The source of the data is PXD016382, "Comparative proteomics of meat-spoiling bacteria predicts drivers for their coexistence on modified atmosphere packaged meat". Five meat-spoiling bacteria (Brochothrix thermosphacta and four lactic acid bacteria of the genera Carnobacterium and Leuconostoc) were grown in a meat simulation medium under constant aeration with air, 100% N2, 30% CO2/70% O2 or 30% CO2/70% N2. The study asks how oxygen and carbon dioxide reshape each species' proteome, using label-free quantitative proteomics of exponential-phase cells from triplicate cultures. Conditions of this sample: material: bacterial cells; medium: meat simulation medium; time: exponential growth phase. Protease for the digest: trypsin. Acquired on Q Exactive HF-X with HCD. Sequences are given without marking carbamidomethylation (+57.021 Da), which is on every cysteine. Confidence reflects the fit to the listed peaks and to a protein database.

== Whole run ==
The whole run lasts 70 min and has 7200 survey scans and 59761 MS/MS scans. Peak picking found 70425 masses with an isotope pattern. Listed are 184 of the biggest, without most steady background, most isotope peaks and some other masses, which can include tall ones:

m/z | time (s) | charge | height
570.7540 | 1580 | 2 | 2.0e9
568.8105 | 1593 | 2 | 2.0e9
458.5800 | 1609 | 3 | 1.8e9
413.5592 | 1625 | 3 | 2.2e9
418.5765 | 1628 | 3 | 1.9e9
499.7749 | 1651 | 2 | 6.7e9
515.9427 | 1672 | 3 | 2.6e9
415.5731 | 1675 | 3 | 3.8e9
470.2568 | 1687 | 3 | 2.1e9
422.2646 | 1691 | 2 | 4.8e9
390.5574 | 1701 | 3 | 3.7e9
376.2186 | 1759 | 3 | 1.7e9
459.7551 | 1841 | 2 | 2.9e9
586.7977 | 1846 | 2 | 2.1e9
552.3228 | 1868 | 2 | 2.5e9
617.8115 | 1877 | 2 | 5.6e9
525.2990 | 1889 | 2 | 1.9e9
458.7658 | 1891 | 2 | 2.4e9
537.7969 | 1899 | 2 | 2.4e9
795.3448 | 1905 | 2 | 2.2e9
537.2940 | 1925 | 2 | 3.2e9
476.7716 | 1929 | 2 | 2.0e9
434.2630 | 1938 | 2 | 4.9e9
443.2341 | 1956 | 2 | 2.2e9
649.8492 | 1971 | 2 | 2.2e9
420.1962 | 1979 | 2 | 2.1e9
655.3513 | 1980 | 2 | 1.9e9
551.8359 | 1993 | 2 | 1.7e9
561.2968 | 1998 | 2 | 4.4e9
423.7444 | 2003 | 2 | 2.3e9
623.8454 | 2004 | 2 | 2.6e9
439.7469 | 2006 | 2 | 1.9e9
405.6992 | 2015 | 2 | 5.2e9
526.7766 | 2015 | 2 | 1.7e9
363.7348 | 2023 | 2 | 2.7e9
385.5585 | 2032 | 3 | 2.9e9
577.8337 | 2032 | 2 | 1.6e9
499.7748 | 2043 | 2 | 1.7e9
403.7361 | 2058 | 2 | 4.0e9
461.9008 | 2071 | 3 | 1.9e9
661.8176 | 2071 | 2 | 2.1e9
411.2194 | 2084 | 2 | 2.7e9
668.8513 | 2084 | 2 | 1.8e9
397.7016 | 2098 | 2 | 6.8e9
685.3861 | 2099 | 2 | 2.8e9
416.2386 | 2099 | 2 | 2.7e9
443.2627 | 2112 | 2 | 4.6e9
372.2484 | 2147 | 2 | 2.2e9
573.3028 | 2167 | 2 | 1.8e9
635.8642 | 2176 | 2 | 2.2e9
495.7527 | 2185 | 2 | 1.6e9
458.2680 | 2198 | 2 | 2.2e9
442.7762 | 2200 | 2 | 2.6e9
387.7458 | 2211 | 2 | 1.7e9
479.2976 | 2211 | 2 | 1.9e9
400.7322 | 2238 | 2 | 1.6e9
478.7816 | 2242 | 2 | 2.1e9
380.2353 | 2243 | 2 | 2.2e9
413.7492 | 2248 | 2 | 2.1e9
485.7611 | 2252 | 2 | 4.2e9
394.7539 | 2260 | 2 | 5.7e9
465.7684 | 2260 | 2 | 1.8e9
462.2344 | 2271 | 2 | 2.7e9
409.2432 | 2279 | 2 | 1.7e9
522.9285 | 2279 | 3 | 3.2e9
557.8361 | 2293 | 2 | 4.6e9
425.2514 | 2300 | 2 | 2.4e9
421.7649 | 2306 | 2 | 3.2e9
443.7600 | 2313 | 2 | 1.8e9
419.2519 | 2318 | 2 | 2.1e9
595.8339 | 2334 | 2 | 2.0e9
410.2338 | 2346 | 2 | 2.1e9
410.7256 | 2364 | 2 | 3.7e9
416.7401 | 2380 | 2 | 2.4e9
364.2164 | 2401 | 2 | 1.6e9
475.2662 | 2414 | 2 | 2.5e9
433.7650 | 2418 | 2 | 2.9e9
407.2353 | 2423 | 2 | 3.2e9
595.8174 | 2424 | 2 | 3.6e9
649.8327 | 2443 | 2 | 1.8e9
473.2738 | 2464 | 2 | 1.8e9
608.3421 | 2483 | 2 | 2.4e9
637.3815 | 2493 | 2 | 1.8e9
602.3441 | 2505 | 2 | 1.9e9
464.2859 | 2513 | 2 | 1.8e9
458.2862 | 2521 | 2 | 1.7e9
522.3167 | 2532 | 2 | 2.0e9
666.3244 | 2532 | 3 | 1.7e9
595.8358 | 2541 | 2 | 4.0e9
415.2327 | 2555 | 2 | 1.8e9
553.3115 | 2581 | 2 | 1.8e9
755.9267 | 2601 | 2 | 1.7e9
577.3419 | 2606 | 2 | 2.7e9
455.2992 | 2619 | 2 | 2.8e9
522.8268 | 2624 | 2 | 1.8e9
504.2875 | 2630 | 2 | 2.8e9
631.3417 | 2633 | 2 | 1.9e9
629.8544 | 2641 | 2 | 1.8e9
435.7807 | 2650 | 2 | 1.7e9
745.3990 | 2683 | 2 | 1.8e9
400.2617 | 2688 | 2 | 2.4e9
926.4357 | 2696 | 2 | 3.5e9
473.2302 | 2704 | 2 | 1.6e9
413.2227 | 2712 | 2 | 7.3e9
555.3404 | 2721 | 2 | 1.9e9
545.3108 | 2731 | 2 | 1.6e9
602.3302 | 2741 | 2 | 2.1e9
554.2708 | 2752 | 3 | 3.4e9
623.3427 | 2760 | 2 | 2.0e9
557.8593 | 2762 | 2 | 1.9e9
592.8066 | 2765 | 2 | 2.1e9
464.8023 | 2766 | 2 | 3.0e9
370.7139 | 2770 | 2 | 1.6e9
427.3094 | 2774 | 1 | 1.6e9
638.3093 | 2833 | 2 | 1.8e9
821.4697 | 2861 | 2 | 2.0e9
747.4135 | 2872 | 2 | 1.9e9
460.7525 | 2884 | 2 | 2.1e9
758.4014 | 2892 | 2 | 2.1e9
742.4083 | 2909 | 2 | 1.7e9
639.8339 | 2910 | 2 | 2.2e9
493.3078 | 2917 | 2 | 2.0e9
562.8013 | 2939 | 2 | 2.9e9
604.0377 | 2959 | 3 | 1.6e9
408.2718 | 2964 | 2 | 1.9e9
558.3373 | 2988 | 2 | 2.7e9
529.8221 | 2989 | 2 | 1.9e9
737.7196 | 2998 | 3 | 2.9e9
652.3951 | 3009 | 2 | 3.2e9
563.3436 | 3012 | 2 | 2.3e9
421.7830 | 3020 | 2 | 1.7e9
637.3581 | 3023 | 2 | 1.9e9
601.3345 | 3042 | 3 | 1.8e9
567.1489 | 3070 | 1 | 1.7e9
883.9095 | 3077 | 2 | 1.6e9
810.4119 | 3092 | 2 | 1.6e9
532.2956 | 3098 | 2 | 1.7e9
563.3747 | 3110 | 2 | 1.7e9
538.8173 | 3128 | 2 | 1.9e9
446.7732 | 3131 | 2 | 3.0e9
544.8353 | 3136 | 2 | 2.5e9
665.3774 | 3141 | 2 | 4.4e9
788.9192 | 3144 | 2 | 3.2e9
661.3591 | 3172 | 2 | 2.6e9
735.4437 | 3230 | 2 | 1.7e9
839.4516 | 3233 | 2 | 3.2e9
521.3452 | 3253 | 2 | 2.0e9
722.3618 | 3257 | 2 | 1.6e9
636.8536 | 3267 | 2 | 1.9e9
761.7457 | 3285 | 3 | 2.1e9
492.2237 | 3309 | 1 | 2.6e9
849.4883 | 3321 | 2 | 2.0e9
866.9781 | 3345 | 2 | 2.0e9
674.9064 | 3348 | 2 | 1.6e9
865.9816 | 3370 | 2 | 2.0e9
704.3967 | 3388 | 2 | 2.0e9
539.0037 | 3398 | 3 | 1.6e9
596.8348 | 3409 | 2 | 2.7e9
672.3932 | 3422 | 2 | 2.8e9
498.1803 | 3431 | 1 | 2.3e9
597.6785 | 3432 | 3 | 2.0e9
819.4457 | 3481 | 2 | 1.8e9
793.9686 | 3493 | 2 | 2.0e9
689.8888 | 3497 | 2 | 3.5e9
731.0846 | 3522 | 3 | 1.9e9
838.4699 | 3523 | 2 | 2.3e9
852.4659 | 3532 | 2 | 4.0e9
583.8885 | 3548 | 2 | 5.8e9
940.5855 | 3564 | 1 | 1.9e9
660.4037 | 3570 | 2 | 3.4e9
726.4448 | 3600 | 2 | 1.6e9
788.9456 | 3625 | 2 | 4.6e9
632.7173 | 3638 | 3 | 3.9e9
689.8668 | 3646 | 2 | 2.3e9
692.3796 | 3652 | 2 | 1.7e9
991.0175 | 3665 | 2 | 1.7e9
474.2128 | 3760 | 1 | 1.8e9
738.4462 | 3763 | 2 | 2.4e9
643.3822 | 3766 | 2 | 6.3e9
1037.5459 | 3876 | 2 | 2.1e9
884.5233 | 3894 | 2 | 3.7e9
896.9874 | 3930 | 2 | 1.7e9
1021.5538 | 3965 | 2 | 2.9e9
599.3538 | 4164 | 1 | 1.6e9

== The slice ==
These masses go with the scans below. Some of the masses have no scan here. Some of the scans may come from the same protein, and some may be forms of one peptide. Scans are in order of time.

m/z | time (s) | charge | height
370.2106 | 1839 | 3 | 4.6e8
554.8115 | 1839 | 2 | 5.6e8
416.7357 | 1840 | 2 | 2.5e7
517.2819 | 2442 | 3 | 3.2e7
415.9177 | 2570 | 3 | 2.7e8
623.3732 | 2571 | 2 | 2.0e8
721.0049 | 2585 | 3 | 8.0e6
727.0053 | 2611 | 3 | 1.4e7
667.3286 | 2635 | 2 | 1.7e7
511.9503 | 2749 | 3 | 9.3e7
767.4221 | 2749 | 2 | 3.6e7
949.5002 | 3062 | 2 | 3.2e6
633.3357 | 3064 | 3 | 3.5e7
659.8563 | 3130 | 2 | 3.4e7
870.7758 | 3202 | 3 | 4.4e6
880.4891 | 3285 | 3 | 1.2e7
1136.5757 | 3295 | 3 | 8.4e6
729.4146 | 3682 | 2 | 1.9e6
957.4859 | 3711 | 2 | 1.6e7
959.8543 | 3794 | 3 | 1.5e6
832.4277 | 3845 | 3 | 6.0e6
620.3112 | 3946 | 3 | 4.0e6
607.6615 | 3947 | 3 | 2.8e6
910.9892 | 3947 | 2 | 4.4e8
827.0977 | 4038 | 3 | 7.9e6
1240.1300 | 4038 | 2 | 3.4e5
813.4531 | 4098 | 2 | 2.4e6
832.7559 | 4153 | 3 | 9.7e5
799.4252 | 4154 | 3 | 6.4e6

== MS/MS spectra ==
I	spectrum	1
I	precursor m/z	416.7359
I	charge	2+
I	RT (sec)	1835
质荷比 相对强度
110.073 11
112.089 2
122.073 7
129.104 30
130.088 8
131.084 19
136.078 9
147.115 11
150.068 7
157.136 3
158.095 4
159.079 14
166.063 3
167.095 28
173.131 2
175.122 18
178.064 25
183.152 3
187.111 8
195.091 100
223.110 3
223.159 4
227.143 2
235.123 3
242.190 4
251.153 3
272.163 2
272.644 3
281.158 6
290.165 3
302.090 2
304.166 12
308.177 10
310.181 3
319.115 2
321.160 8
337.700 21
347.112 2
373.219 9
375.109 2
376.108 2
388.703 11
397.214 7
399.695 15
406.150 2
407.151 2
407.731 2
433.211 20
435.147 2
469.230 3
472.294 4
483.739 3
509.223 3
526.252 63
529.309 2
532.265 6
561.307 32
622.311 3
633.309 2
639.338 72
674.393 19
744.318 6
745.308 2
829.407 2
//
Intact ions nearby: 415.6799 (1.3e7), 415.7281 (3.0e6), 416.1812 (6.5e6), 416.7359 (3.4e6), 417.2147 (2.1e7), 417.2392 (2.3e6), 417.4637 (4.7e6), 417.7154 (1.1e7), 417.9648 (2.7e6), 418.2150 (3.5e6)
Assignment: SALKEER [secure, 99%]
From: 6-phosphogluconate dehydrogenase, decarboxylating (gndA, A0A1D2LDY5)
Matched peaks: y1 175.122, y2 304.166, y3 433.211, y4 561.307, y4^2 281.158, y5 674.393, y5^2 337.700, y6^2 373.219, b2 159.079, b3 272.163, b5 529.309, y1-NH3 158.095, y4-NH3^2 272.644, a2 131.084, precursor-H2O^2 407.731, imm. R-NH3 112.089

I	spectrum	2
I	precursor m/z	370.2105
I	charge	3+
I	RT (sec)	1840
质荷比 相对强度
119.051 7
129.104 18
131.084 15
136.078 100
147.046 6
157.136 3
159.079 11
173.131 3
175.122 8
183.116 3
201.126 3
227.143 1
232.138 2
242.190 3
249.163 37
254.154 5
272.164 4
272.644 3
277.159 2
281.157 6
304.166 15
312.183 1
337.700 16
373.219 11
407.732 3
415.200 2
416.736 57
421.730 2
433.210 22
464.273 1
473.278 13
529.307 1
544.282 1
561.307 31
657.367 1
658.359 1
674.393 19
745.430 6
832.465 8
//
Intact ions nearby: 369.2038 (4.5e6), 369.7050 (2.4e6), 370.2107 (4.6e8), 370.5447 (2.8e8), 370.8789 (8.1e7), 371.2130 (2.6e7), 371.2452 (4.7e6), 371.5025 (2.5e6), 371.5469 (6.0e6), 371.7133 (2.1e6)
Compared with scan 1, the neutral mass is about 276.15 Da heavier. The two peak together, so the shorter may have broken off the longer in the ion source. The peaks in common include that scan's y1, y2, y3, y4, y4^2, y5, y5^2 and y6^2.
Assignment: YISALKEER [secure, 99%]
From: 6-phosphogluconate dehydrogenase, decarboxylating (gndA, A0A1D2LDY5)
Matched peaks: y1 175.122, y2 304.166, y3 433.210, y4 561.307, y4^2 281.157, y5 674.393, y5^2 337.700, y6 745.430, y6^2 373.219, y7 832.465, y7^2 416.736, y8^2 473.278, b2 277.159, y3-H2O 415.200, y4-NH3 544.282, y4-NH3^2 272.644, y5-NH3 657.367, y7-H2O^2 407.732, y8-H2O^2 464.273, a2 249.163, internal-SA-CO 131.084, internal-SA 159.079, internal-IS-CO 173.131, internal-IS-H2O 183.116, internal-IS 201.126, internal-LK 242.190, internal-ISA-H2O 254.154, internal-ISA 272.164, imm. Y 136.078

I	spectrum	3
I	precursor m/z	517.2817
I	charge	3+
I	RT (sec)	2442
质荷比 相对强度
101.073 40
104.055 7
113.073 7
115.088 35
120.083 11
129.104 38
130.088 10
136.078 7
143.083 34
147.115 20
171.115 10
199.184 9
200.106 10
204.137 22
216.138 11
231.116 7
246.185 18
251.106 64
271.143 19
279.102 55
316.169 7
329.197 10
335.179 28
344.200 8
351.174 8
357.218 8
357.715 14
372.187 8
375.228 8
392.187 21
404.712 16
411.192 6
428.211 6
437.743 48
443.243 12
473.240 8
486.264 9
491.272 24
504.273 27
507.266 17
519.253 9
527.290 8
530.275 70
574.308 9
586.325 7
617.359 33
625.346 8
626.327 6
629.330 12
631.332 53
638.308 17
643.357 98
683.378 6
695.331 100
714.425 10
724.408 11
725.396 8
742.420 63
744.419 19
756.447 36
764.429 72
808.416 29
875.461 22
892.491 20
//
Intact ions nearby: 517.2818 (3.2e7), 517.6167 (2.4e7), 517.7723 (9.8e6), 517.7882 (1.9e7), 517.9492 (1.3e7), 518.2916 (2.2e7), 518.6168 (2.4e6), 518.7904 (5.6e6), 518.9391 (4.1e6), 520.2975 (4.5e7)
Assignment: SKQEIGVIGM(ox)GVMGK [favoured, 65%]; or SKQEIGVIGMGVM(ox)GK [outside chance, 35%]
The site of the modification is ambiguous.
From: 6-phosphogluconate dehydrogenase, decarboxylating (gndA, A0A1D2LDY5)
Matched peaks, assuming the first: y1 147.115, y2 204.137, y3 335.179, y5 491.272, y6 638.308, y7 695.331, y8 808.416, y8^2 404.712, b2 216.138, b3 344.200, b4 473.240, b5 586.325, b7 742.420, y1-H2O 129.104, y1-NH3 130.088, y6-CH4SO 574.308, y7-CH4SO 631.332, y8-CH4SO 744.419, b6-NH3 626.327, b7-H2O 724.408, b7-NH3 725.396, a7 714.425, imm. Q 101.073, imm. M 104.055
Apparently also in the isolation window: AAQFIEEVK, 2+, precursor 517.79. Ions: b2 143.083, y2 246.185, b3 271.143, y3 375.228, y4 504.273, y5 617.359, y6 764.429, y7 892.491

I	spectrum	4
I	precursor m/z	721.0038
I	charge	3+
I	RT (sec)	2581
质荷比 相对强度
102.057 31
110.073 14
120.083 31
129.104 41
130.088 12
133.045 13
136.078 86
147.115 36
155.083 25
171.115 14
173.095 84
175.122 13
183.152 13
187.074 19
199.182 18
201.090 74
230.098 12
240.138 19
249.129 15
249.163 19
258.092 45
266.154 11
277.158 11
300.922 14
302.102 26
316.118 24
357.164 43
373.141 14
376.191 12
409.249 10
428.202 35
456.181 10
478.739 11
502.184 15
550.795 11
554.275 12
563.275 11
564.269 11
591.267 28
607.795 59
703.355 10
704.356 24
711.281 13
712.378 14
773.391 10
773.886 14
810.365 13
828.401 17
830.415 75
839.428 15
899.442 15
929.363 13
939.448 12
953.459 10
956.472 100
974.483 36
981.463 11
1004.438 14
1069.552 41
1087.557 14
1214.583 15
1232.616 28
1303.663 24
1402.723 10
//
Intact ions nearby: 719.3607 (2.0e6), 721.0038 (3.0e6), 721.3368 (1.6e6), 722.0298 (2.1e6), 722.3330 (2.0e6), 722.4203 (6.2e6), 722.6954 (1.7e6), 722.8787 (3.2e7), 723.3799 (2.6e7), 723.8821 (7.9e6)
Assignment: unassigned

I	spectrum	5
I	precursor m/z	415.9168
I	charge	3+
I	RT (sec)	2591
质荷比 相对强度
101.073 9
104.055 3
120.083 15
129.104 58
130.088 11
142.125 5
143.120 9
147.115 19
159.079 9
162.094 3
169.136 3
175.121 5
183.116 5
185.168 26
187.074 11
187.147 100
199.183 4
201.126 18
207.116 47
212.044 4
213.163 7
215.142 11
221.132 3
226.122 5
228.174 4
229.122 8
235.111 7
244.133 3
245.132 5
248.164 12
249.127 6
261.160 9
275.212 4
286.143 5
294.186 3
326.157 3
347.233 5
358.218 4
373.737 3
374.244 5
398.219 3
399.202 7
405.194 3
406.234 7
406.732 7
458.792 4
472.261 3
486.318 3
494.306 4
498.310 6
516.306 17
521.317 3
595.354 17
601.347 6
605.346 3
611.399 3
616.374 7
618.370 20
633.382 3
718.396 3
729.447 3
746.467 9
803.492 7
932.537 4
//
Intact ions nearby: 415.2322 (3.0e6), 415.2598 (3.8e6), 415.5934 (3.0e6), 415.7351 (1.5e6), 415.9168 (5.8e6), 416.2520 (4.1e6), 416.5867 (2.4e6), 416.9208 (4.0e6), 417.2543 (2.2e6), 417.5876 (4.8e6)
Assignment: TIDAVKPFLNK [secure, 99%]
From: 6-phosphogluconate dehydrogenase, decarboxylating (gndA, A0A1D2LDY5)
Matched peaks: y1 147.115, y2 261.160, y3 374.244, y4 521.317, y5 618.370, y6 746.467, y6^2 373.737, y8^2 458.792, y9^2 516.306, b2 215.142, y1-H2O 129.104, y1-NH3 130.088, y2-NH3 244.133, y5-NH3 601.347, y6-NH3 729.447, a2 187.147, internal-DAV 286.143, internal-PFL 358.218, internal-PFLN 472.261, internal-KPFL 486.318, imm. F 120.083

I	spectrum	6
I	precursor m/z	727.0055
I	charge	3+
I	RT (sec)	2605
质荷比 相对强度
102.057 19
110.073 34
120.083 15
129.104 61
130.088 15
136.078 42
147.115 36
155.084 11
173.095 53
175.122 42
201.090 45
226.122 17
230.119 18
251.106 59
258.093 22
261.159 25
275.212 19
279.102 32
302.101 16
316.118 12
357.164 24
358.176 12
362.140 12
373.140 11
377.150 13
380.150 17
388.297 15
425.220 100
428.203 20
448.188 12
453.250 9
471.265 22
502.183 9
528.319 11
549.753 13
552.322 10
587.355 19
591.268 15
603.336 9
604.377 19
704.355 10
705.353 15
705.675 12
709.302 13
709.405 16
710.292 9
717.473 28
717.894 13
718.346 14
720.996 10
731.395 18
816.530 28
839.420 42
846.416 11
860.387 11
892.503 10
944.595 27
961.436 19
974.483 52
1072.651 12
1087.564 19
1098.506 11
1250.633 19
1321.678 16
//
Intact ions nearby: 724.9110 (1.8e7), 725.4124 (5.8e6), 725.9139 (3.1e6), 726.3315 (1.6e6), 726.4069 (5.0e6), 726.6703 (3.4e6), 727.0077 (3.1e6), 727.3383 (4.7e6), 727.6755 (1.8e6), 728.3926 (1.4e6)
Assignment: AEDGEPCVAYIGADGAGHYVK [secure, 99%]
From: 6-phosphogluconate dehydrogenase, decarboxylating (gndA, A0A1D2LDY5)
Matched peaks: y1 147.115, y5 603.336, y7 731.395, y8 846.416, y10 974.483, y11 1087.564, y12 1250.633, y13 1321.678, y16^2 839.420, b2 201.090, b3 316.118, b4 373.140, b5 502.183, y1-H2O 129.104, y1-NH3 130.088, a2 173.095, precursor-H2O^3 720.996, internal-EDG 302.101, internal-PCV 357.164, internal-PCVA 428.203, internal-PCVAY 591.268, internal-PCVAYI 704.355, imm. E 102.057, imm. H 110.073, imm. Y 136.078
Apparently also in the isolation window: DYTQQVITDIKK, 2+, precursor 726.40. Ions: y2 275.212, b2 279.102, b3 380.150, y3 388.297, y5 604.377, y7 816.530, y8 944.595, y9 1072.651

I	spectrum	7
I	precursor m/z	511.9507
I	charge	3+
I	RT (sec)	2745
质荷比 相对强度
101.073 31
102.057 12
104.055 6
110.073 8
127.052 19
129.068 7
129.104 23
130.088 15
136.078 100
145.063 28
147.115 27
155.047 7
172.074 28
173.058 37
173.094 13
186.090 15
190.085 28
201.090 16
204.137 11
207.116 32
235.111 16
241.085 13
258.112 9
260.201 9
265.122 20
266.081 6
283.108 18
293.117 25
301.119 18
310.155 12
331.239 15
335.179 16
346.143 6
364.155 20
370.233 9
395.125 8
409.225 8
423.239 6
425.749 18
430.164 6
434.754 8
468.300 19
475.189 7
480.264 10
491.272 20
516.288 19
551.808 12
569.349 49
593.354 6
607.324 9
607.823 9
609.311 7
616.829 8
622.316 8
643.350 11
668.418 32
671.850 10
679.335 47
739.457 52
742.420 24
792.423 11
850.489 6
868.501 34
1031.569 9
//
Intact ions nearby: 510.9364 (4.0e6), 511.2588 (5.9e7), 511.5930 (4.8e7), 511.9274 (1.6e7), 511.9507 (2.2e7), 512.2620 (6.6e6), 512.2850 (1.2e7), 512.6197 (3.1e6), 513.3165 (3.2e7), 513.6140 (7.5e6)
Assignment: SKQEIGVIGMGVMGK [secure, 99%]
From: 6-phosphogluconate dehydrogenase, decarboxylating (gndA, A0A1D2LDY5)
Matched peaks: y1 147.115, y2 204.137, y3 335.179, y5 491.272, y6 622.316, y7 679.335, y8 792.423, b6 643.350, b7 742.420, y1-H2O 129.104, y1-NH3 130.088, imm. Q 101.073, imm. E 102.057, imm. M 104.055
Apparently also in the isolation window: DGQEAYEAVTHALK, 3+, precursor 511.26. Ions: b2 173.058, y2 260.201, b3 301.119, y3 331.239, b4 430.164, y4 468.300, y5 569.349, y6 668.418, y7 739.457, y8 868.501, y9 1031.569

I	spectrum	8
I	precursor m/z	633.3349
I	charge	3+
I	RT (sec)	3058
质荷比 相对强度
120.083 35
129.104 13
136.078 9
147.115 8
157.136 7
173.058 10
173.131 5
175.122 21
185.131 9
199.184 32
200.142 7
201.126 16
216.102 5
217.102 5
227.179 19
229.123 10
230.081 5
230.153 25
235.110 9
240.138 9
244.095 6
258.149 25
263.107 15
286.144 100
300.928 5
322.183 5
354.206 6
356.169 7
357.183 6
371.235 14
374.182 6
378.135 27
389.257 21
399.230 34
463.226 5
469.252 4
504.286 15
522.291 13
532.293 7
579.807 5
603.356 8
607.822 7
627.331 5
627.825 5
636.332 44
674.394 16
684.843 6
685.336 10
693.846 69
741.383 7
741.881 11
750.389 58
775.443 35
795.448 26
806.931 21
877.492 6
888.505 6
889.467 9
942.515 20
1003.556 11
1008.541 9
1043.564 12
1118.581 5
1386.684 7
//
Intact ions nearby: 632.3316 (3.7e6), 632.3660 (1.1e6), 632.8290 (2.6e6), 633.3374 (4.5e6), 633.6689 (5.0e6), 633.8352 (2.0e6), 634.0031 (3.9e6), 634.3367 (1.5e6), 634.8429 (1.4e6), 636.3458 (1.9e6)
Assignment: GDILIDGGNTFYKDTIR [secure, 99%]
From: 6-phosphogluconate dehydrogenase, decarboxylating (gndA, A0A1D2LDY5)
Matched peaks: y1 175.122, y3 389.257, y4 504.286, y6 795.448, y7 942.515, y8 1043.564, y8^2 522.291, y10^2 607.822, y11^2 636.332, y12 1386.684, y12^2 693.846, y13^2 750.389, y14^2 806.931, b2 173.058, b3 286.144, b4 399.230, b8 741.383, y11-NH3^2 627.825, y12-H2O^2 684.843, y12-NH3^2 685.336, y13-NH3^2 741.881, a3 258.149, a4 371.235, precursor-H2O^3 627.331, internal-IL-CO 199.184, internal-DI-CO 201.126, internal-NT 216.102, internal-IL 227.179, internal-DI 229.123, internal-DGG 230.081, imm. F 120.083, imm. Y 136.078

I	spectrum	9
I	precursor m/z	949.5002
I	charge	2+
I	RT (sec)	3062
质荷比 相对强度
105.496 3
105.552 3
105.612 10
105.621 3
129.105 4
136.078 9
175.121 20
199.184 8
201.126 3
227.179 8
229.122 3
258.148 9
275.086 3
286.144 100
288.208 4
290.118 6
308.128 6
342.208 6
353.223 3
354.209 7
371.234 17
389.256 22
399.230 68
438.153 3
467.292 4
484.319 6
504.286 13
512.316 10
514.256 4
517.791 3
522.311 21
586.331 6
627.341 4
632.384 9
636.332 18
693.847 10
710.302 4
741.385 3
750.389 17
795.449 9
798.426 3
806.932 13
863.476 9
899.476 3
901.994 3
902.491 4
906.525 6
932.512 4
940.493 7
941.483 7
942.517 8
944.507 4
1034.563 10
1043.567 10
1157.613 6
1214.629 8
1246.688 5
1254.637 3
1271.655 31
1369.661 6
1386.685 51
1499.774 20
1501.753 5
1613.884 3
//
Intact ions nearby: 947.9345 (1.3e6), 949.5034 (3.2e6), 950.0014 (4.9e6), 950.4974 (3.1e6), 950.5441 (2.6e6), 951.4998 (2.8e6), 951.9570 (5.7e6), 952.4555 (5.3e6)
Same neutral mass as scan 8, at another charge and at about the same time. The peaks in common include scan 8's y6, y7, y8, y11^2, y12, y12^2, y13^2 and y14^2.
Assignment: GDILIDGGNTFYKDTIR [secure, 99%]
From: 6-phosphogluconate dehydrogenase, decarboxylating (gndA, A0A1D2LDY5)
Matched peaks: y1 175.121, y2 288.208, y3 389.256, y4 504.286, y5 632.384, y6 795.449, y7 942.517, y8 1043.567, y9 1157.613, y10 1214.629, y11 1271.655, y11^2 636.332, y12 1386.685, y12^2 693.847, y13 1499.774, y13^2 750.389, y14^2 806.932, y15^2 863.476, b3 286.144, b4 399.230, b5 512.316, b6 627.341, b8 741.385, y11-NH3 1254.637, y12-NH3 1369.661, y14-NH3^2 798.426, a3 258.148, a4 371.234, a5 484.319, precursor-H2O^2 940.493, internal-IL-CO 199.184, internal-DI-CO 201.126, internal-IL 227.179, internal-DI 229.122, internal-DIL 342.208, imm. Y 136.078

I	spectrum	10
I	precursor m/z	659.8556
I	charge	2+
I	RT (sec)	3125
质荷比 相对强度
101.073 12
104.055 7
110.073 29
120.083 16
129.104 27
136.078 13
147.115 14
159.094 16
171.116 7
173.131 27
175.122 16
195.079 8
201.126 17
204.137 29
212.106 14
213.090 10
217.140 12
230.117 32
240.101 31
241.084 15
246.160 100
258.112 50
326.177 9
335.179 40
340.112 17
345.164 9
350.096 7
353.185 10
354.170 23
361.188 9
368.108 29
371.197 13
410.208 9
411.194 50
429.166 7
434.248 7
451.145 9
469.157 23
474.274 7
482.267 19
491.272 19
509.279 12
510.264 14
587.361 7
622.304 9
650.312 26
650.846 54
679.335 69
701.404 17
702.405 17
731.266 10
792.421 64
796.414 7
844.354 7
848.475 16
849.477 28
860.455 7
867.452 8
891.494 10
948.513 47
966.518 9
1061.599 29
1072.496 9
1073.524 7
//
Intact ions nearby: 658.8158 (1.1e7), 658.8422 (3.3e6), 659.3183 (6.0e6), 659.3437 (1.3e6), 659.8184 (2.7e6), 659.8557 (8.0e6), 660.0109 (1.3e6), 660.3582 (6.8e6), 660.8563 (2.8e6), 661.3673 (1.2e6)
Relative to scan 7, the neutral mass is about 215.13 Da lighter. The peaks in common include that scan's y1, y2, y3, y5, y7 and y8.
Assignment: QEIGVIGMGVMGK [secure, 99%]
From: 6-phosphogluconate dehydrogenase, decarboxylating (gndA, A0A1D2LDY5)
Matched peaks: y1 147.115, y2 204.137, y3 335.179, y4 434.248, y5 491.272, y7 679.335, y8 792.421, y9 891.494, y10 948.513, y11 1061.599, b2 258.112, b3 371.197, y1-H2O 129.104, b2-H2O 240.101, b2-NH3 241.084, b3-H2O 353.185, b3-NH3 354.170, b4-H2O 410.208, b4-NH3 411.194, b5-H2O 509.279, b5-NH3 510.264, b9-H2O 867.452, b10-H2O 966.518, a1 101.073, a2 230.117, precursor-H2O^2 650.846, internal-IG 171.116, internal-GMGV 345.164, imm. M 104.055

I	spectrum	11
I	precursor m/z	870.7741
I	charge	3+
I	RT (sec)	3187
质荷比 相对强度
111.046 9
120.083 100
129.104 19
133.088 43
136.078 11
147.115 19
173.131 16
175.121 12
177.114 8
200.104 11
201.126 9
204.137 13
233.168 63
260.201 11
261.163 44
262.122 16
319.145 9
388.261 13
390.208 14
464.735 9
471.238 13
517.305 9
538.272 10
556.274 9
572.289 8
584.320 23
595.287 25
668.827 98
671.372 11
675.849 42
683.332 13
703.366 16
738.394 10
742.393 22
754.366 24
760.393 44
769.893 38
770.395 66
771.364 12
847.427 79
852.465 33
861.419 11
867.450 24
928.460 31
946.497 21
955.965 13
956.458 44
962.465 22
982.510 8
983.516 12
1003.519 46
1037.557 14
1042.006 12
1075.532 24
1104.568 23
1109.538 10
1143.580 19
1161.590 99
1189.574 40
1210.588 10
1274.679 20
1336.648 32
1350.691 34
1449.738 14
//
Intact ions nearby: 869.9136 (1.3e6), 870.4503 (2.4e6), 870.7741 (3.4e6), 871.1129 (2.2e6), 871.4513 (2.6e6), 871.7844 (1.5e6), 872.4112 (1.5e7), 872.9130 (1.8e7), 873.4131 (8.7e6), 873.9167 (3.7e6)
Assignment: RNAELSAEGFNFIGTGVSGGEEGALK [secure, 99%]
From: 6-phosphogluconate dehydrogenase, decarboxylating (gndA, A0A1D2LDY5)
Matched peaks: y1 147.115, y2 260.201, y4 388.261, y5 517.305, y7 703.366, y8 760.393, y9 847.427, y10 946.497, y11 1003.519, y12 1104.568, y13 1161.590, y14 1274.679, b4 471.238, b5 584.320, b7 742.393, b9 928.460, b9^2 464.735, b10 1075.532, b10^2 538.272, b11 1189.574, b11^2 595.287, b12 1336.648, b12^2 668.827, b13 1449.738, y1-H2O 129.104, y13-H2O 1143.580, y13-H2O^2 572.289, internal-LS-CO 173.131, internal-LS 201.126, internal-FN 262.122, internal-GFN 319.145, imm. F 120.083
Apparently also in the isolation window: FIEPSEGILACGYVGK, 2+, precursor 870.45. Ions: y2 204.137, b2 261.163, b3 390.208, y6 683.332, y7 754.366, y8 867.450, y10 1037.557, y13 1350.691

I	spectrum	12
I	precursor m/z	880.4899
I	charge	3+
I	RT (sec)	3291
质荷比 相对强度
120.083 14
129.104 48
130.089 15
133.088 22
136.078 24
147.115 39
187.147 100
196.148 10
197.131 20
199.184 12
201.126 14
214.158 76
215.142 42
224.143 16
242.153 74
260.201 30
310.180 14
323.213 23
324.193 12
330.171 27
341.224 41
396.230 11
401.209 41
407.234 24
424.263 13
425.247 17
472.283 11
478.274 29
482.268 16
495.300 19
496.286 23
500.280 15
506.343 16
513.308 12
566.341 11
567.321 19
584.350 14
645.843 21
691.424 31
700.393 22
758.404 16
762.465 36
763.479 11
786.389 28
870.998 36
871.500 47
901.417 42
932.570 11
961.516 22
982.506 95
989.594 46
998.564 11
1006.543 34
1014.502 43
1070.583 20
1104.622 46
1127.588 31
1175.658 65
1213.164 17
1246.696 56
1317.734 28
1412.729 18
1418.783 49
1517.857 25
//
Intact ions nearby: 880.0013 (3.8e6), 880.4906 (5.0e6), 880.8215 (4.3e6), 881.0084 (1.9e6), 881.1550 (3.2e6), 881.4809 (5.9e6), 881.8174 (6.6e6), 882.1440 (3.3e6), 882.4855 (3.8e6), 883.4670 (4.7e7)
Against scan 5, this peptide measures about 1393.72 Da heavier. Shared peaks include that scan's b2 and y1. Moved by the same mass, divided by the ion's charge: that scan's y6^2 to 1070.583 (y19^2 here), y9^2 to 1213.164 (y22^2 here).
Assignment: TIDAVKPFLNKGDILIDGGNTFYK [secure, 99%]
From: 6-phosphogluconate dehydrogenase, decarboxylating (gndA, A0A1D2LDY5)
Matched peaks: y1 147.115, y2 310.180, y7 786.389, y8 901.417, y9 1014.502, y10 1127.588, y13 1412.729, y18^2 1006.543, y19^2 1070.583, y22^2 1213.164, b2 215.142, b3 330.171, b4 401.209, b5 500.280, b13^2 700.393, y1-H2O 129.104, y1-NH3 130.089, b2-H2O 197.131, b5-H2O 482.268, a2 187.147, a5 472.283, imm. F 120.083, imm. Y 136.078

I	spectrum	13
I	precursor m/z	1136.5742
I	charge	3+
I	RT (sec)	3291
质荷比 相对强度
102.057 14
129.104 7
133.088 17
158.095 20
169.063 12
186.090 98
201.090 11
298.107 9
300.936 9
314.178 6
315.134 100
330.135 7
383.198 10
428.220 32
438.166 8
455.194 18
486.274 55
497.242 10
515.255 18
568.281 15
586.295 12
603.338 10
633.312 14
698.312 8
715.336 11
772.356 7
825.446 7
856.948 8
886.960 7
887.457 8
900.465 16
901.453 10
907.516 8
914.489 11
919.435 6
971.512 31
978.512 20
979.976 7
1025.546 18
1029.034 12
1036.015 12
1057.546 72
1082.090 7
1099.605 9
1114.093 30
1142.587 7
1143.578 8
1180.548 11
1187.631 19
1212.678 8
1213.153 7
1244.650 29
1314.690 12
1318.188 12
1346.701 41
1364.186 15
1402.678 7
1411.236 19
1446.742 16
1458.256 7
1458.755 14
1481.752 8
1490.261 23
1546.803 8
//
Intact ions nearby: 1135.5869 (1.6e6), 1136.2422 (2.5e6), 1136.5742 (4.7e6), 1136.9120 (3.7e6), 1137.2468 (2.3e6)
Assignment: NAELSAEGFNFIGTGVSGGEEGALKGPAIM(ox)PGGQK isolated at M+1 [secure, 99%]
From: 6-phosphogluconate dehydrogenase, decarboxylating (gndA, A0A1D2LDY5)
Matched peaks: y5 486.274, y6 633.312, y9 914.489, y10 971.512, y11 1099.605, y18^2 856.948, y19^2 900.465, y21^2 978.512, y22^2 1029.034, y23^2 1057.546, y24^2 1114.093, y25^2 1187.631, y26^2 1244.650, y27^2 1318.188, y28^2 1346.701, y30^2 1446.742, y31^2 1490.261, y32^2 1546.803, b2 186.090, b3 315.134, b4 428.220, b5 515.255, b6 586.295, b7 715.336, b8 772.356, b9 919.435, b11 1180.548, y1-H2O 129.104, y10-CH4SO 907.516, y23-CH4SO^2 1025.546, y24-CH4SO^2 1082.090, y28-CH4SO^2 1314.690, y31-CH4SO^2 1458.256, b2-NH3 169.063, b3-NH3 298.107, b5-H2O 497.242, b6-H2O 568.281, b7-NH3 698.312, a2 158.095, internal-AE 201.090, internal-AEL 314.178, imm. E 102.057, y31-CH4SO^2 M+1 1458.755

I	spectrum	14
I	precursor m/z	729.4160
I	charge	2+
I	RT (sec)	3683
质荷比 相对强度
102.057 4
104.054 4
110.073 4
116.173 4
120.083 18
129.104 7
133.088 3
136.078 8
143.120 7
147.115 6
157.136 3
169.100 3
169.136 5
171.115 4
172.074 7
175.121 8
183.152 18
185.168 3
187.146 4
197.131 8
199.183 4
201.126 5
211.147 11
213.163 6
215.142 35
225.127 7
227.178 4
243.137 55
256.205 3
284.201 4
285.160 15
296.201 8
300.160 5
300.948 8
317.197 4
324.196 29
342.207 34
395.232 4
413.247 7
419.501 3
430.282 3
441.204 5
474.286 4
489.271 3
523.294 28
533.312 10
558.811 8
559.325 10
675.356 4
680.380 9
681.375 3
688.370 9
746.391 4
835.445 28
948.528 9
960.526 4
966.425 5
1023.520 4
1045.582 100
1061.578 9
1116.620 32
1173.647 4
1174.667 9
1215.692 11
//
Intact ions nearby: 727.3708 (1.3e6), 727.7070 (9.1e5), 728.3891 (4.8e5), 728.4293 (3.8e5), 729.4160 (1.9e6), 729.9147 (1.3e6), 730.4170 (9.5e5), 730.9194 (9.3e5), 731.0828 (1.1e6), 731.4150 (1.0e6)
Assignment: ELVAPIFEEIAAR [secure, 99%]
From: 6-phosphogluconate dehydrogenase, decarboxylating (gndA, A0A1D2LDY5)
Matched peaks: y1 175.121, y3 317.197, y4 430.282, y5 559.325, y6 688.370, y7 835.445, y8 948.528, y9 1045.582, y9^2 523.294, y10 1116.620, y10^2 558.811, y11 1215.692, b2 243.137, b3 342.207, b4 413.247, b2-H2O 225.127, b3-H2O 324.196, b4-H2O 395.232, a1 102.057, a2 215.142, internal-VA-CO 143.120, internal-AP 169.100, internal-VA 171.115, internal-PI-CO 183.152, internal-LV-CO 185.168, internal-PI 211.147, internal-LV 213.163, internal-LVA 284.201, imm. F 120.083

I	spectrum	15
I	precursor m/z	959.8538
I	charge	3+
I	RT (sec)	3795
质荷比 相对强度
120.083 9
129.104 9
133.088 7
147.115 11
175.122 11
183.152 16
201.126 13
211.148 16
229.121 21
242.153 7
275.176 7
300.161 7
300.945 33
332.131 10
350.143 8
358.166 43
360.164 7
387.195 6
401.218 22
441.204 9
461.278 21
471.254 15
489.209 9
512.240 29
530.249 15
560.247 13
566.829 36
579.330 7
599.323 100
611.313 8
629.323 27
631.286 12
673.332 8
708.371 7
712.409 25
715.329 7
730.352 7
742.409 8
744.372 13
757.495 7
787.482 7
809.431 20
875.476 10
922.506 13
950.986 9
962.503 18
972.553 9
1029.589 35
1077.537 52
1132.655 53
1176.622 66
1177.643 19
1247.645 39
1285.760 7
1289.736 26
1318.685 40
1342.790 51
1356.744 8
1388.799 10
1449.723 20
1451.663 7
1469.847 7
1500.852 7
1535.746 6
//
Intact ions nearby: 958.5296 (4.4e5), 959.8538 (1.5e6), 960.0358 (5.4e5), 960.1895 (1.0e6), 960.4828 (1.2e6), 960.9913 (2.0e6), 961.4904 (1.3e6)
Assignment: GTGKW(diox)TSQSALDLGTPLPLITESVFAR [outside chance, 30%]
From: 6-phosphogluconate dehydrogenase, decarboxylating (gndA, A0A1D2LDY5), if the peptide is right
Matched peaks: y1 175.122, y5 579.330, y6 708.371, y7 809.431, y8 922.506, y10 1132.655, y10^2 566.829, y12 1342.790, y14 1500.852, b15 1535.746, y14-NH3^2 742.409, imm. F 120.083

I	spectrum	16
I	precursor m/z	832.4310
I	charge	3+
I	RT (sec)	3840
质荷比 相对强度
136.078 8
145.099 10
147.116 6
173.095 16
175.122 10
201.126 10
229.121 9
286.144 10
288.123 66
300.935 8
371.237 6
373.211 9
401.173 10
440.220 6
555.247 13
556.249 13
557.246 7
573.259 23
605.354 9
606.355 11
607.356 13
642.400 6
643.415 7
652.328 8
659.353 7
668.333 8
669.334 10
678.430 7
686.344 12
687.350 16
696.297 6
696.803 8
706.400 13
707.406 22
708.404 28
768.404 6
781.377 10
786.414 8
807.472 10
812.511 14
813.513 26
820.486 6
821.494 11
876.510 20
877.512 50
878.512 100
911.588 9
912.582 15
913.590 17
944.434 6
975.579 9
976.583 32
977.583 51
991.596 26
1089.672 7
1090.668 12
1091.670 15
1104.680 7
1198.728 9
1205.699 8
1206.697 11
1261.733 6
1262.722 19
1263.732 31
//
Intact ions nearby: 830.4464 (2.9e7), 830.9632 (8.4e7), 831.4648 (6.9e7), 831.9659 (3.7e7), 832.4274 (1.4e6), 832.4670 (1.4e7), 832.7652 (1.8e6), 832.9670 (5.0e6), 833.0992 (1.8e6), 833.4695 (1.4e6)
Assignment: MVHNGIEYGDM(ox)QLIAEAYALLK [probable, 90%]
From: 6-phosphogluconate dehydrogenase, decarboxylating (gndA, A0A1D2LDY5)
Matched peaks: y1 147.116, y6 678.430, y7 807.472, y8 878.512, y9 991.596, y10 1104.680, b6 652.328, b7 781.377, b8 944.434, b12^2 696.297, imm. Y 136.078, b12^2 M+1 696.803
Apparently also in the isolation window: TADLGDIVGITGLLM(ox)R, 2+, precursor 830.96. Ions: b2 173.095, y1 175.122, b3 288.123, b6 573.259, y5 605.354, b7 686.344, y6 706.400, y8 876.510, y9 975.579

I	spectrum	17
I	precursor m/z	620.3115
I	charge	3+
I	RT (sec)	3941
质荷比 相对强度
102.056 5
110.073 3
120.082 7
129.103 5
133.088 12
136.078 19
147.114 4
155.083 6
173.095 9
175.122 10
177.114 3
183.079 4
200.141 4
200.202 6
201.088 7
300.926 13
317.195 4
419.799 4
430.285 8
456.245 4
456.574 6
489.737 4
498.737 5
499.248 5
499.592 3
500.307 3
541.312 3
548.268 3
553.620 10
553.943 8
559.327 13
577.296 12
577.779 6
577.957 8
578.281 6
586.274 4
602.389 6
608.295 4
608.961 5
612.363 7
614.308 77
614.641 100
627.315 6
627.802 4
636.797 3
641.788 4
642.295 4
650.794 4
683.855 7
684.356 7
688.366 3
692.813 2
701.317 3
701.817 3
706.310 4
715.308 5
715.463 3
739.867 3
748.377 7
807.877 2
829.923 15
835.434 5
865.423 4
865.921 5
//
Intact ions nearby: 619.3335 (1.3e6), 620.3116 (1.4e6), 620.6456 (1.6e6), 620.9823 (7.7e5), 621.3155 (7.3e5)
Assignment: not identified

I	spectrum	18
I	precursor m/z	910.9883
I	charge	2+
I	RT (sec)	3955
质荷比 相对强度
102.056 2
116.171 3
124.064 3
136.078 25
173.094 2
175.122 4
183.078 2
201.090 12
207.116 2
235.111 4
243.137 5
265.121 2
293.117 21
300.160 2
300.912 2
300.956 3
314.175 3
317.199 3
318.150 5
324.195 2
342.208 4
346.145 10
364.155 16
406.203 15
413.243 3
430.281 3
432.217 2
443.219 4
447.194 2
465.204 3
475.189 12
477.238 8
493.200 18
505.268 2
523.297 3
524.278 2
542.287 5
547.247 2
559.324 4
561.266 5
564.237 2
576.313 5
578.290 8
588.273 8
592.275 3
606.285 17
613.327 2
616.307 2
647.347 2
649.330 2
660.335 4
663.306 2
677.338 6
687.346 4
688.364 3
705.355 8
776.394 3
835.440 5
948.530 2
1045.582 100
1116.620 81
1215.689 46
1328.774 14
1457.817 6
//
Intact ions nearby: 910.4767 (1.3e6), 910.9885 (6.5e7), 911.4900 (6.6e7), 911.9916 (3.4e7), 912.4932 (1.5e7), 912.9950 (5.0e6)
Relative to scan 14, this peptide measures about 363.14 Da heavier. Recurring here: that scan's y5, y6, y7, y8, y9, y9^2, y10 and y11. Shifted by that mass: that scan's b2 to 606.285 (b5 here), b3 to 705.355 (b6 here), b4 to 776.394 (b7 here).
Assignment: EAYELVAPIFEEIAAR [secure, 99%]
From: 6-phosphogluconate dehydrogenase, decarboxylating (gndA, A0A1D2LDY5)
Matched peaks: y1 175.122, y3 317.199, y4 430.281, y5 559.324, y6 688.364, y7 835.440, y8 948.530, y9 1045.582, y9^2 523.297, y10 1116.620, y11 1215.689, y12 1328.774, y13 1457.817, b2 201.090, b3 364.155, b4 493.200, b5 606.285, b6 705.355, b7 776.394, b2-H2O 183.078, b3-H2O 346.145, b4-H2O 475.189, b5-H2O 588.273, b6-H2O 687.346, a1 102.056, a2 173.094, a4 465.204, a5 578.290, internal-AY-CO 207.116, internal-AY 235.111, internal-EL 243.137, internal-YE-CO 265.121, internal-YE 293.117, internal-EIA 314.175, internal-ELV-H2O 324.195, internal-ELV 342.208, internal-YEL 406.203, internal-ELVA 413.243, internal-EEIA 443.219, internal-AYEL 477.238, internal-PIFEE 616.307, imm. Y 136.078

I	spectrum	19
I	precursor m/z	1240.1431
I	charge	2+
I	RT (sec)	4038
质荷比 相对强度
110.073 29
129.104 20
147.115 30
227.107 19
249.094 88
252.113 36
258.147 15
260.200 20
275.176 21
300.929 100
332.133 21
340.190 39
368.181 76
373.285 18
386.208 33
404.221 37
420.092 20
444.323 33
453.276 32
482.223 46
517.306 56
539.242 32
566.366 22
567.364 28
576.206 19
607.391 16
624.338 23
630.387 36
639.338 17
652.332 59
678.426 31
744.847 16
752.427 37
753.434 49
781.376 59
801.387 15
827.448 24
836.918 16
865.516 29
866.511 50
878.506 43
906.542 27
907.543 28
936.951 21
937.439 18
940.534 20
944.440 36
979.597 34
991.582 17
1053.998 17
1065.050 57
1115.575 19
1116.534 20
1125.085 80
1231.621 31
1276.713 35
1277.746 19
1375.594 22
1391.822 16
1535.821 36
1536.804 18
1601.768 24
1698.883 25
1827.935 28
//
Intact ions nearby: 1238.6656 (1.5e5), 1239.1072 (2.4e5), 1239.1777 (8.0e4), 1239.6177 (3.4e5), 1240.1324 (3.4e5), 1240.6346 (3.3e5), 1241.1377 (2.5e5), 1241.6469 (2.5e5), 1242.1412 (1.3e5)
Relative to scan 16, this peptide measures about 16.00 Da lighter. The peaks in common include scan 16's b6, b7, b8, y1, y6, y8 and y9.
Assignment: MVHNGIEYGDMQLIAEAYALLK [secure, 99%]
From: 6-phosphogluconate dehydrogenase, decarboxylating (gndA, A0A1D2LDY5)
Matched peaks: y1 147.115, y2 260.200, y3 373.285, y4 444.323, y5 607.391, y6 678.426, y8 878.506, y9 991.582, y14 1535.821, y15 1698.883, y16 1827.935, y20^2 1125.085, b3 368.181, b4 482.223, b5 539.242, b6 652.332, b7 781.376, b8 944.440, b12 1375.594, b13^2 744.847, b14 1601.768, b14^2 801.387, b17^2 936.951, b19^2 1053.998, y1-H2O 129.104, a6 624.338, precursor-NH3^2 1231.621, internal-HN 252.113, imm. H 110.073
Apparently also in the isolation window: M(ox)TTPSM(ox)EDYIEQIYLLIEQK, 2+, precursor 1239.12. Ions: b2 249.094, y2 275.176, y3 404.221, y4 517.306, y5 630.387, y7 906.542

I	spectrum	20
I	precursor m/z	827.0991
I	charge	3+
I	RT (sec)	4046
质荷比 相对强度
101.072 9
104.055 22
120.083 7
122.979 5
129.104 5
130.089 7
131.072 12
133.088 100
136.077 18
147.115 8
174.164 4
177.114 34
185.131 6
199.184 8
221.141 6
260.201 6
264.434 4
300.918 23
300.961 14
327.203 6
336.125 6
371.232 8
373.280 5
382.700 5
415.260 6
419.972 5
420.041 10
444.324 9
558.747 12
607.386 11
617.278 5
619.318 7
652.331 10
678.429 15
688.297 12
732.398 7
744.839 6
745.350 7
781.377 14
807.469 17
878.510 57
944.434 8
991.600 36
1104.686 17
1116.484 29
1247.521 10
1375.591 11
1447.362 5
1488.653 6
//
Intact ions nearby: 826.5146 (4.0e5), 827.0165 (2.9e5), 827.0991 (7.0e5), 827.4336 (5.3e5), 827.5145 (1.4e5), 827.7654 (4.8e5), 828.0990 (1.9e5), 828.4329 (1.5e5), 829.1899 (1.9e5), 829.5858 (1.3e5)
The same neutral mass as scan 19, in a different charge state and at about the same time. Recurring here: that scan's y1, y2, y3, y4, y5, y6, y8 and y9.
Assignment: MVHNGIEYGDMQLIAEAYALLK [secure, 99%]
From: 6-phosphogluconate dehydrogenase, decarboxylating (gndA, A0A1D2LDY5)
Matched peaks: y1 147.115, y2 260.201, y3 373.280, y4 444.324, y5 607.386, y6 678.429, y7 807.469, y8 878.510, y9 991.600, y10 1104.686, b6 652.331, b7 781.377, b8 944.434, b10 1116.484, b10^2 558.747, b11 1247.521, b12 1375.591, b12^2 688.297, b13 1488.653, b13^2 744.839, y1-H2O 129.104, y1-NH3 130.089, internal-IA 185.131, internal-YGD 336.125, imm. Q 101.072, imm. M 104.055, imm. Y 136.077

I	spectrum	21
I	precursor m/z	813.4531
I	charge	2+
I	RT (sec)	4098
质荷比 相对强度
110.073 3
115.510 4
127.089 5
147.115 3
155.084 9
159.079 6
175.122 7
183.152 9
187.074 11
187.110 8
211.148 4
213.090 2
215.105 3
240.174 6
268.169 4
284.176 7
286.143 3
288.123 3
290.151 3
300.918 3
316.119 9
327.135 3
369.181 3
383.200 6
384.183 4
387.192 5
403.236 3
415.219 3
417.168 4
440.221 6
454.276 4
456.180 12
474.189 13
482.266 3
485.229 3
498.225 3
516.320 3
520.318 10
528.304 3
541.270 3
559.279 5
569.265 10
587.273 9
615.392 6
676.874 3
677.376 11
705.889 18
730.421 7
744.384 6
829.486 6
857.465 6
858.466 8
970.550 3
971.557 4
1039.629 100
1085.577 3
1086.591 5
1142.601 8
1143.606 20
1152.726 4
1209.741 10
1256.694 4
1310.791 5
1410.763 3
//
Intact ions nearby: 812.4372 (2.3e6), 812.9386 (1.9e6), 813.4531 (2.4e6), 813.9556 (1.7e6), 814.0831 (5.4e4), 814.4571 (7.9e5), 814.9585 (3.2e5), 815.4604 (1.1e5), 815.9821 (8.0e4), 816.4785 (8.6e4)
Assignment: DAETGLPLVDVILDR [secure, 99%]
From: 6-phosphogluconate dehydrogenase, decarboxylating (gndA, A0A1D2LDY5)
Matched peaks: y1 175.122, y2 290.151, y3 403.236, y4 516.320, y5 615.392, y6 730.421, y7 829.486, y9 1039.629, y9^2 520.318, y10 1152.726, y11 1209.741, y12 1310.791, b2 187.074, b3 316.119, b4 417.168, b5 474.189, b6 587.273, b5-H2O 456.180, b6-H2O 569.265, a2 159.079, a3 288.123, a6 559.279, internal-LP-CO 183.152, internal-LP 211.148, internal-GLP 268.169
Apparently also in the isolation window: DVGPIGDIITDLMHK, 2+, precursor 812.44. Ions: y1 147.115, b2 215.105, y2 284.176, b4 369.181, y3 415.219, b5 482.266, y4 528.304, y6 744.384, y7 857.465, y8 970.550, y9 1085.577, y10 1142.601

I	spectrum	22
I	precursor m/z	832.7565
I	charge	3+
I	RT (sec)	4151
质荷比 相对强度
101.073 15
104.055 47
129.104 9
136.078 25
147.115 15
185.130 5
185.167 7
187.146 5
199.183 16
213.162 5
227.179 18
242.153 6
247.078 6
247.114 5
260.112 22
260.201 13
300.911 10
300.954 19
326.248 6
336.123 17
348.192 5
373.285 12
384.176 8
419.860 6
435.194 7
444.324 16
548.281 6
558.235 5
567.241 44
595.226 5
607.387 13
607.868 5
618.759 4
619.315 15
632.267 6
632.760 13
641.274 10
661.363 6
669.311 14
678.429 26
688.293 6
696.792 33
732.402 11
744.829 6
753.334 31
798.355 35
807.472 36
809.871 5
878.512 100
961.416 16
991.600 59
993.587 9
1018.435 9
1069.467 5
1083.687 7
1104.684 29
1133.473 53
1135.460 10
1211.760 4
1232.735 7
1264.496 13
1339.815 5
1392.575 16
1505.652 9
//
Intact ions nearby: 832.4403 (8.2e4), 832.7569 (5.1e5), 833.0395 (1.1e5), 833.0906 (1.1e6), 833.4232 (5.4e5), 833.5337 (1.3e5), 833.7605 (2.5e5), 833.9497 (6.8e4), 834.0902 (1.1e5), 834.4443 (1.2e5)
Relative to scan 16, the neutral mass is about 0.98 Da heavier. Shared peaks include that scan's y1, y6, y7, y8, y9 and y10. Shifted by that mass, divided by the ion's charge: that scan's b12^2 to 696.792.
Assignment: M(ox)VHN(deam)GIEYGDMQLIAEAYALLK [probable, 95%]
From: 6-phosphogluconate dehydrogenase, decarboxylating (gndA, A0A1D2LDY5)
Matched peaks: y1 147.115, y2 260.201, y3 373.285, y3^2 187.146, y4 444.324, y5 607.387, y6 678.429, y7 807.472, y8 878.512, y9 991.600, y10 1104.684, y11 1232.735, b2 247.114, b3 384.176, b6 669.311, b7 798.355, b8 961.416, b9 1018.435, b10 1133.473, b10^2 567.241, b11^2 632.760, b12 1392.575, b12^2 696.792, b13 1505.652, b13^2 753.334, b14^2 809.871, y1-H2O 129.104, y11-H2O^2 607.868, b10-CH4SO 1069.467, b10-H2O^2 558.235, b13-NH3^2 744.829, internal-IA 185.130, internal-LI-CO 199.183, internal-LI 227.179, internal-QL 242.153, internal-DM 247.078, internal-MQ 260.112, internal-YGD 336.123, internal-AEAY 435.194, imm. Q 101.073, imm. M 104.055, imm. Y 136.078

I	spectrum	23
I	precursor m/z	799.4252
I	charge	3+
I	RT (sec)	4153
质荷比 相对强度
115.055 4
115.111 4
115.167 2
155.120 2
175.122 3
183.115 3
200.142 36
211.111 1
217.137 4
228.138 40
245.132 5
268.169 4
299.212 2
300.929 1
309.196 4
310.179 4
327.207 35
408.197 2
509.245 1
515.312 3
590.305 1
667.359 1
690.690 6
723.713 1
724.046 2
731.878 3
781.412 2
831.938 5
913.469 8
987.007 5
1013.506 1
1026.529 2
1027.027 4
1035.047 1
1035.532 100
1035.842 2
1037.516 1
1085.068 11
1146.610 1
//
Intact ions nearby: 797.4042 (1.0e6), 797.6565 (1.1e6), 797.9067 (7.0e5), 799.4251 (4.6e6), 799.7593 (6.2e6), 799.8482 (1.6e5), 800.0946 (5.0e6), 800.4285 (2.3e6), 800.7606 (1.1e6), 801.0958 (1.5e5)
Assignment: NLVPFYTVEEFVNSLESPRR [secure, 99%]
From: 6-phosphogluconate dehydrogenase, decarboxylating (gndA, A0A1D2LDY5)
Matched peaks: y1 175.122, y4 515.312, y11^2 667.359, y12^2 731.878, y13^2 781.412, y14^2 831.938, y15^2 913.469, y16^2 987.007, y17^2 1035.532, y17^3 690.690, y18^2 1085.068, y18^3 723.713, b2 228.138, b3 327.207, y17-H2O^2 1026.529, y17-NH3^2 1027.027, b2-NH3 211.111, b3-H2O 309.196, b3-NH3 310.179, a2 200.142, a3 299.212, internal-PF-CO 217.137, internal-PF 245.132, internal-PFY 408.197, internal-PFYT 509.245, y18^3 M+1 724.046

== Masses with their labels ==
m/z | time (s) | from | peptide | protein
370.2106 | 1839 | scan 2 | YISALKEER | gndA
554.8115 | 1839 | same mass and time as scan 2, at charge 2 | YISALKEER | gndA
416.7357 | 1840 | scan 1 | SALKEER | gndA
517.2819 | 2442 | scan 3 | SKQEIGVIGM(ox)GVMGK (site uncertain) | gndA
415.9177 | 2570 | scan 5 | TIDAVKPFLNK | gndA
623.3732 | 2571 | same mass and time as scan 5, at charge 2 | TIDAVKPFLNK | gndA
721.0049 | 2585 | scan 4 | unlabelled | -
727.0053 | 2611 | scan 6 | AEDGEPCVAYIGADGAGHYVK | gndA
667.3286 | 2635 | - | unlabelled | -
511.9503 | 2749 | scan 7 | SKQEIGVIGMGVMGK | gndA
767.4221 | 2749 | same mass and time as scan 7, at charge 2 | SKQEIGVIGMGVMGK | gndA
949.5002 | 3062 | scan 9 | GDILIDGGNTFYKDTIR | gndA
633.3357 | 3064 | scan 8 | GDILIDGGNTFYKDTIR | gndA
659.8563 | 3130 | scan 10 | QEIGVIGMGVMGK | gndA
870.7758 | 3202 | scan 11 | RNAELSAEGFNFIGTGVSGGEEGALK | gndA
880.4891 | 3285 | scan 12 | TIDAVKPFLNKGDILIDGGNTFYK | gndA
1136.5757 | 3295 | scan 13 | NAELSAEGFNFIGTGVSGGEEGALKGPAIM(ox)PGGQK isolated at M+1 | gndA
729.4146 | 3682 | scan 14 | ELVAPIFEEIAAR | gndA
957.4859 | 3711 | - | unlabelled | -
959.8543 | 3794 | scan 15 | GTGKW(diox)TSQSALDLGTPLPLITESVFAR (only a guess) | gndA, if the peptide is right
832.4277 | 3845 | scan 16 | MVHNGIEYGDM(ox)QLIAEAYALLK | gndA
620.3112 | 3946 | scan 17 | unlabelled | -
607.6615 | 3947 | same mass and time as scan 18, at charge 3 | EAYELVAPIFEEIAAR | gndA
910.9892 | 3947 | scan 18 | EAYELVAPIFEEIAAR | gndA
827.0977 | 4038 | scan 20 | MVHNGIEYGDMQLIAEAYALLK | gndA
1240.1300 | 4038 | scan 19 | MVHNGIEYGDMQLIAEAYALLK | gndA
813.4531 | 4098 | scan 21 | DAETGLPLVDVILDR | gndA
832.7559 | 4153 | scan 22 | M(ox)VHN(deam)GIEYGDMQLIAEAYALLK | gndA
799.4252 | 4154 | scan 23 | NLVPFYTVEEFVNSLESPRR | gndA

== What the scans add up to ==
- Scans 1, 2, 3, 5, 6, 7, 8, 9, 10, 11, 12, 13, 14, 16, 18, 19, 20, 21, 22 and 23: 15 peptides of 6-phosphogluconate dehydrogenase, decarboxylating (gndA, A0A1D2LDY5). These scans cover residues 2-16, 50-69, 83-205, 243-257 and 289-297 of its 471 residues. Scan 15 may belong here too.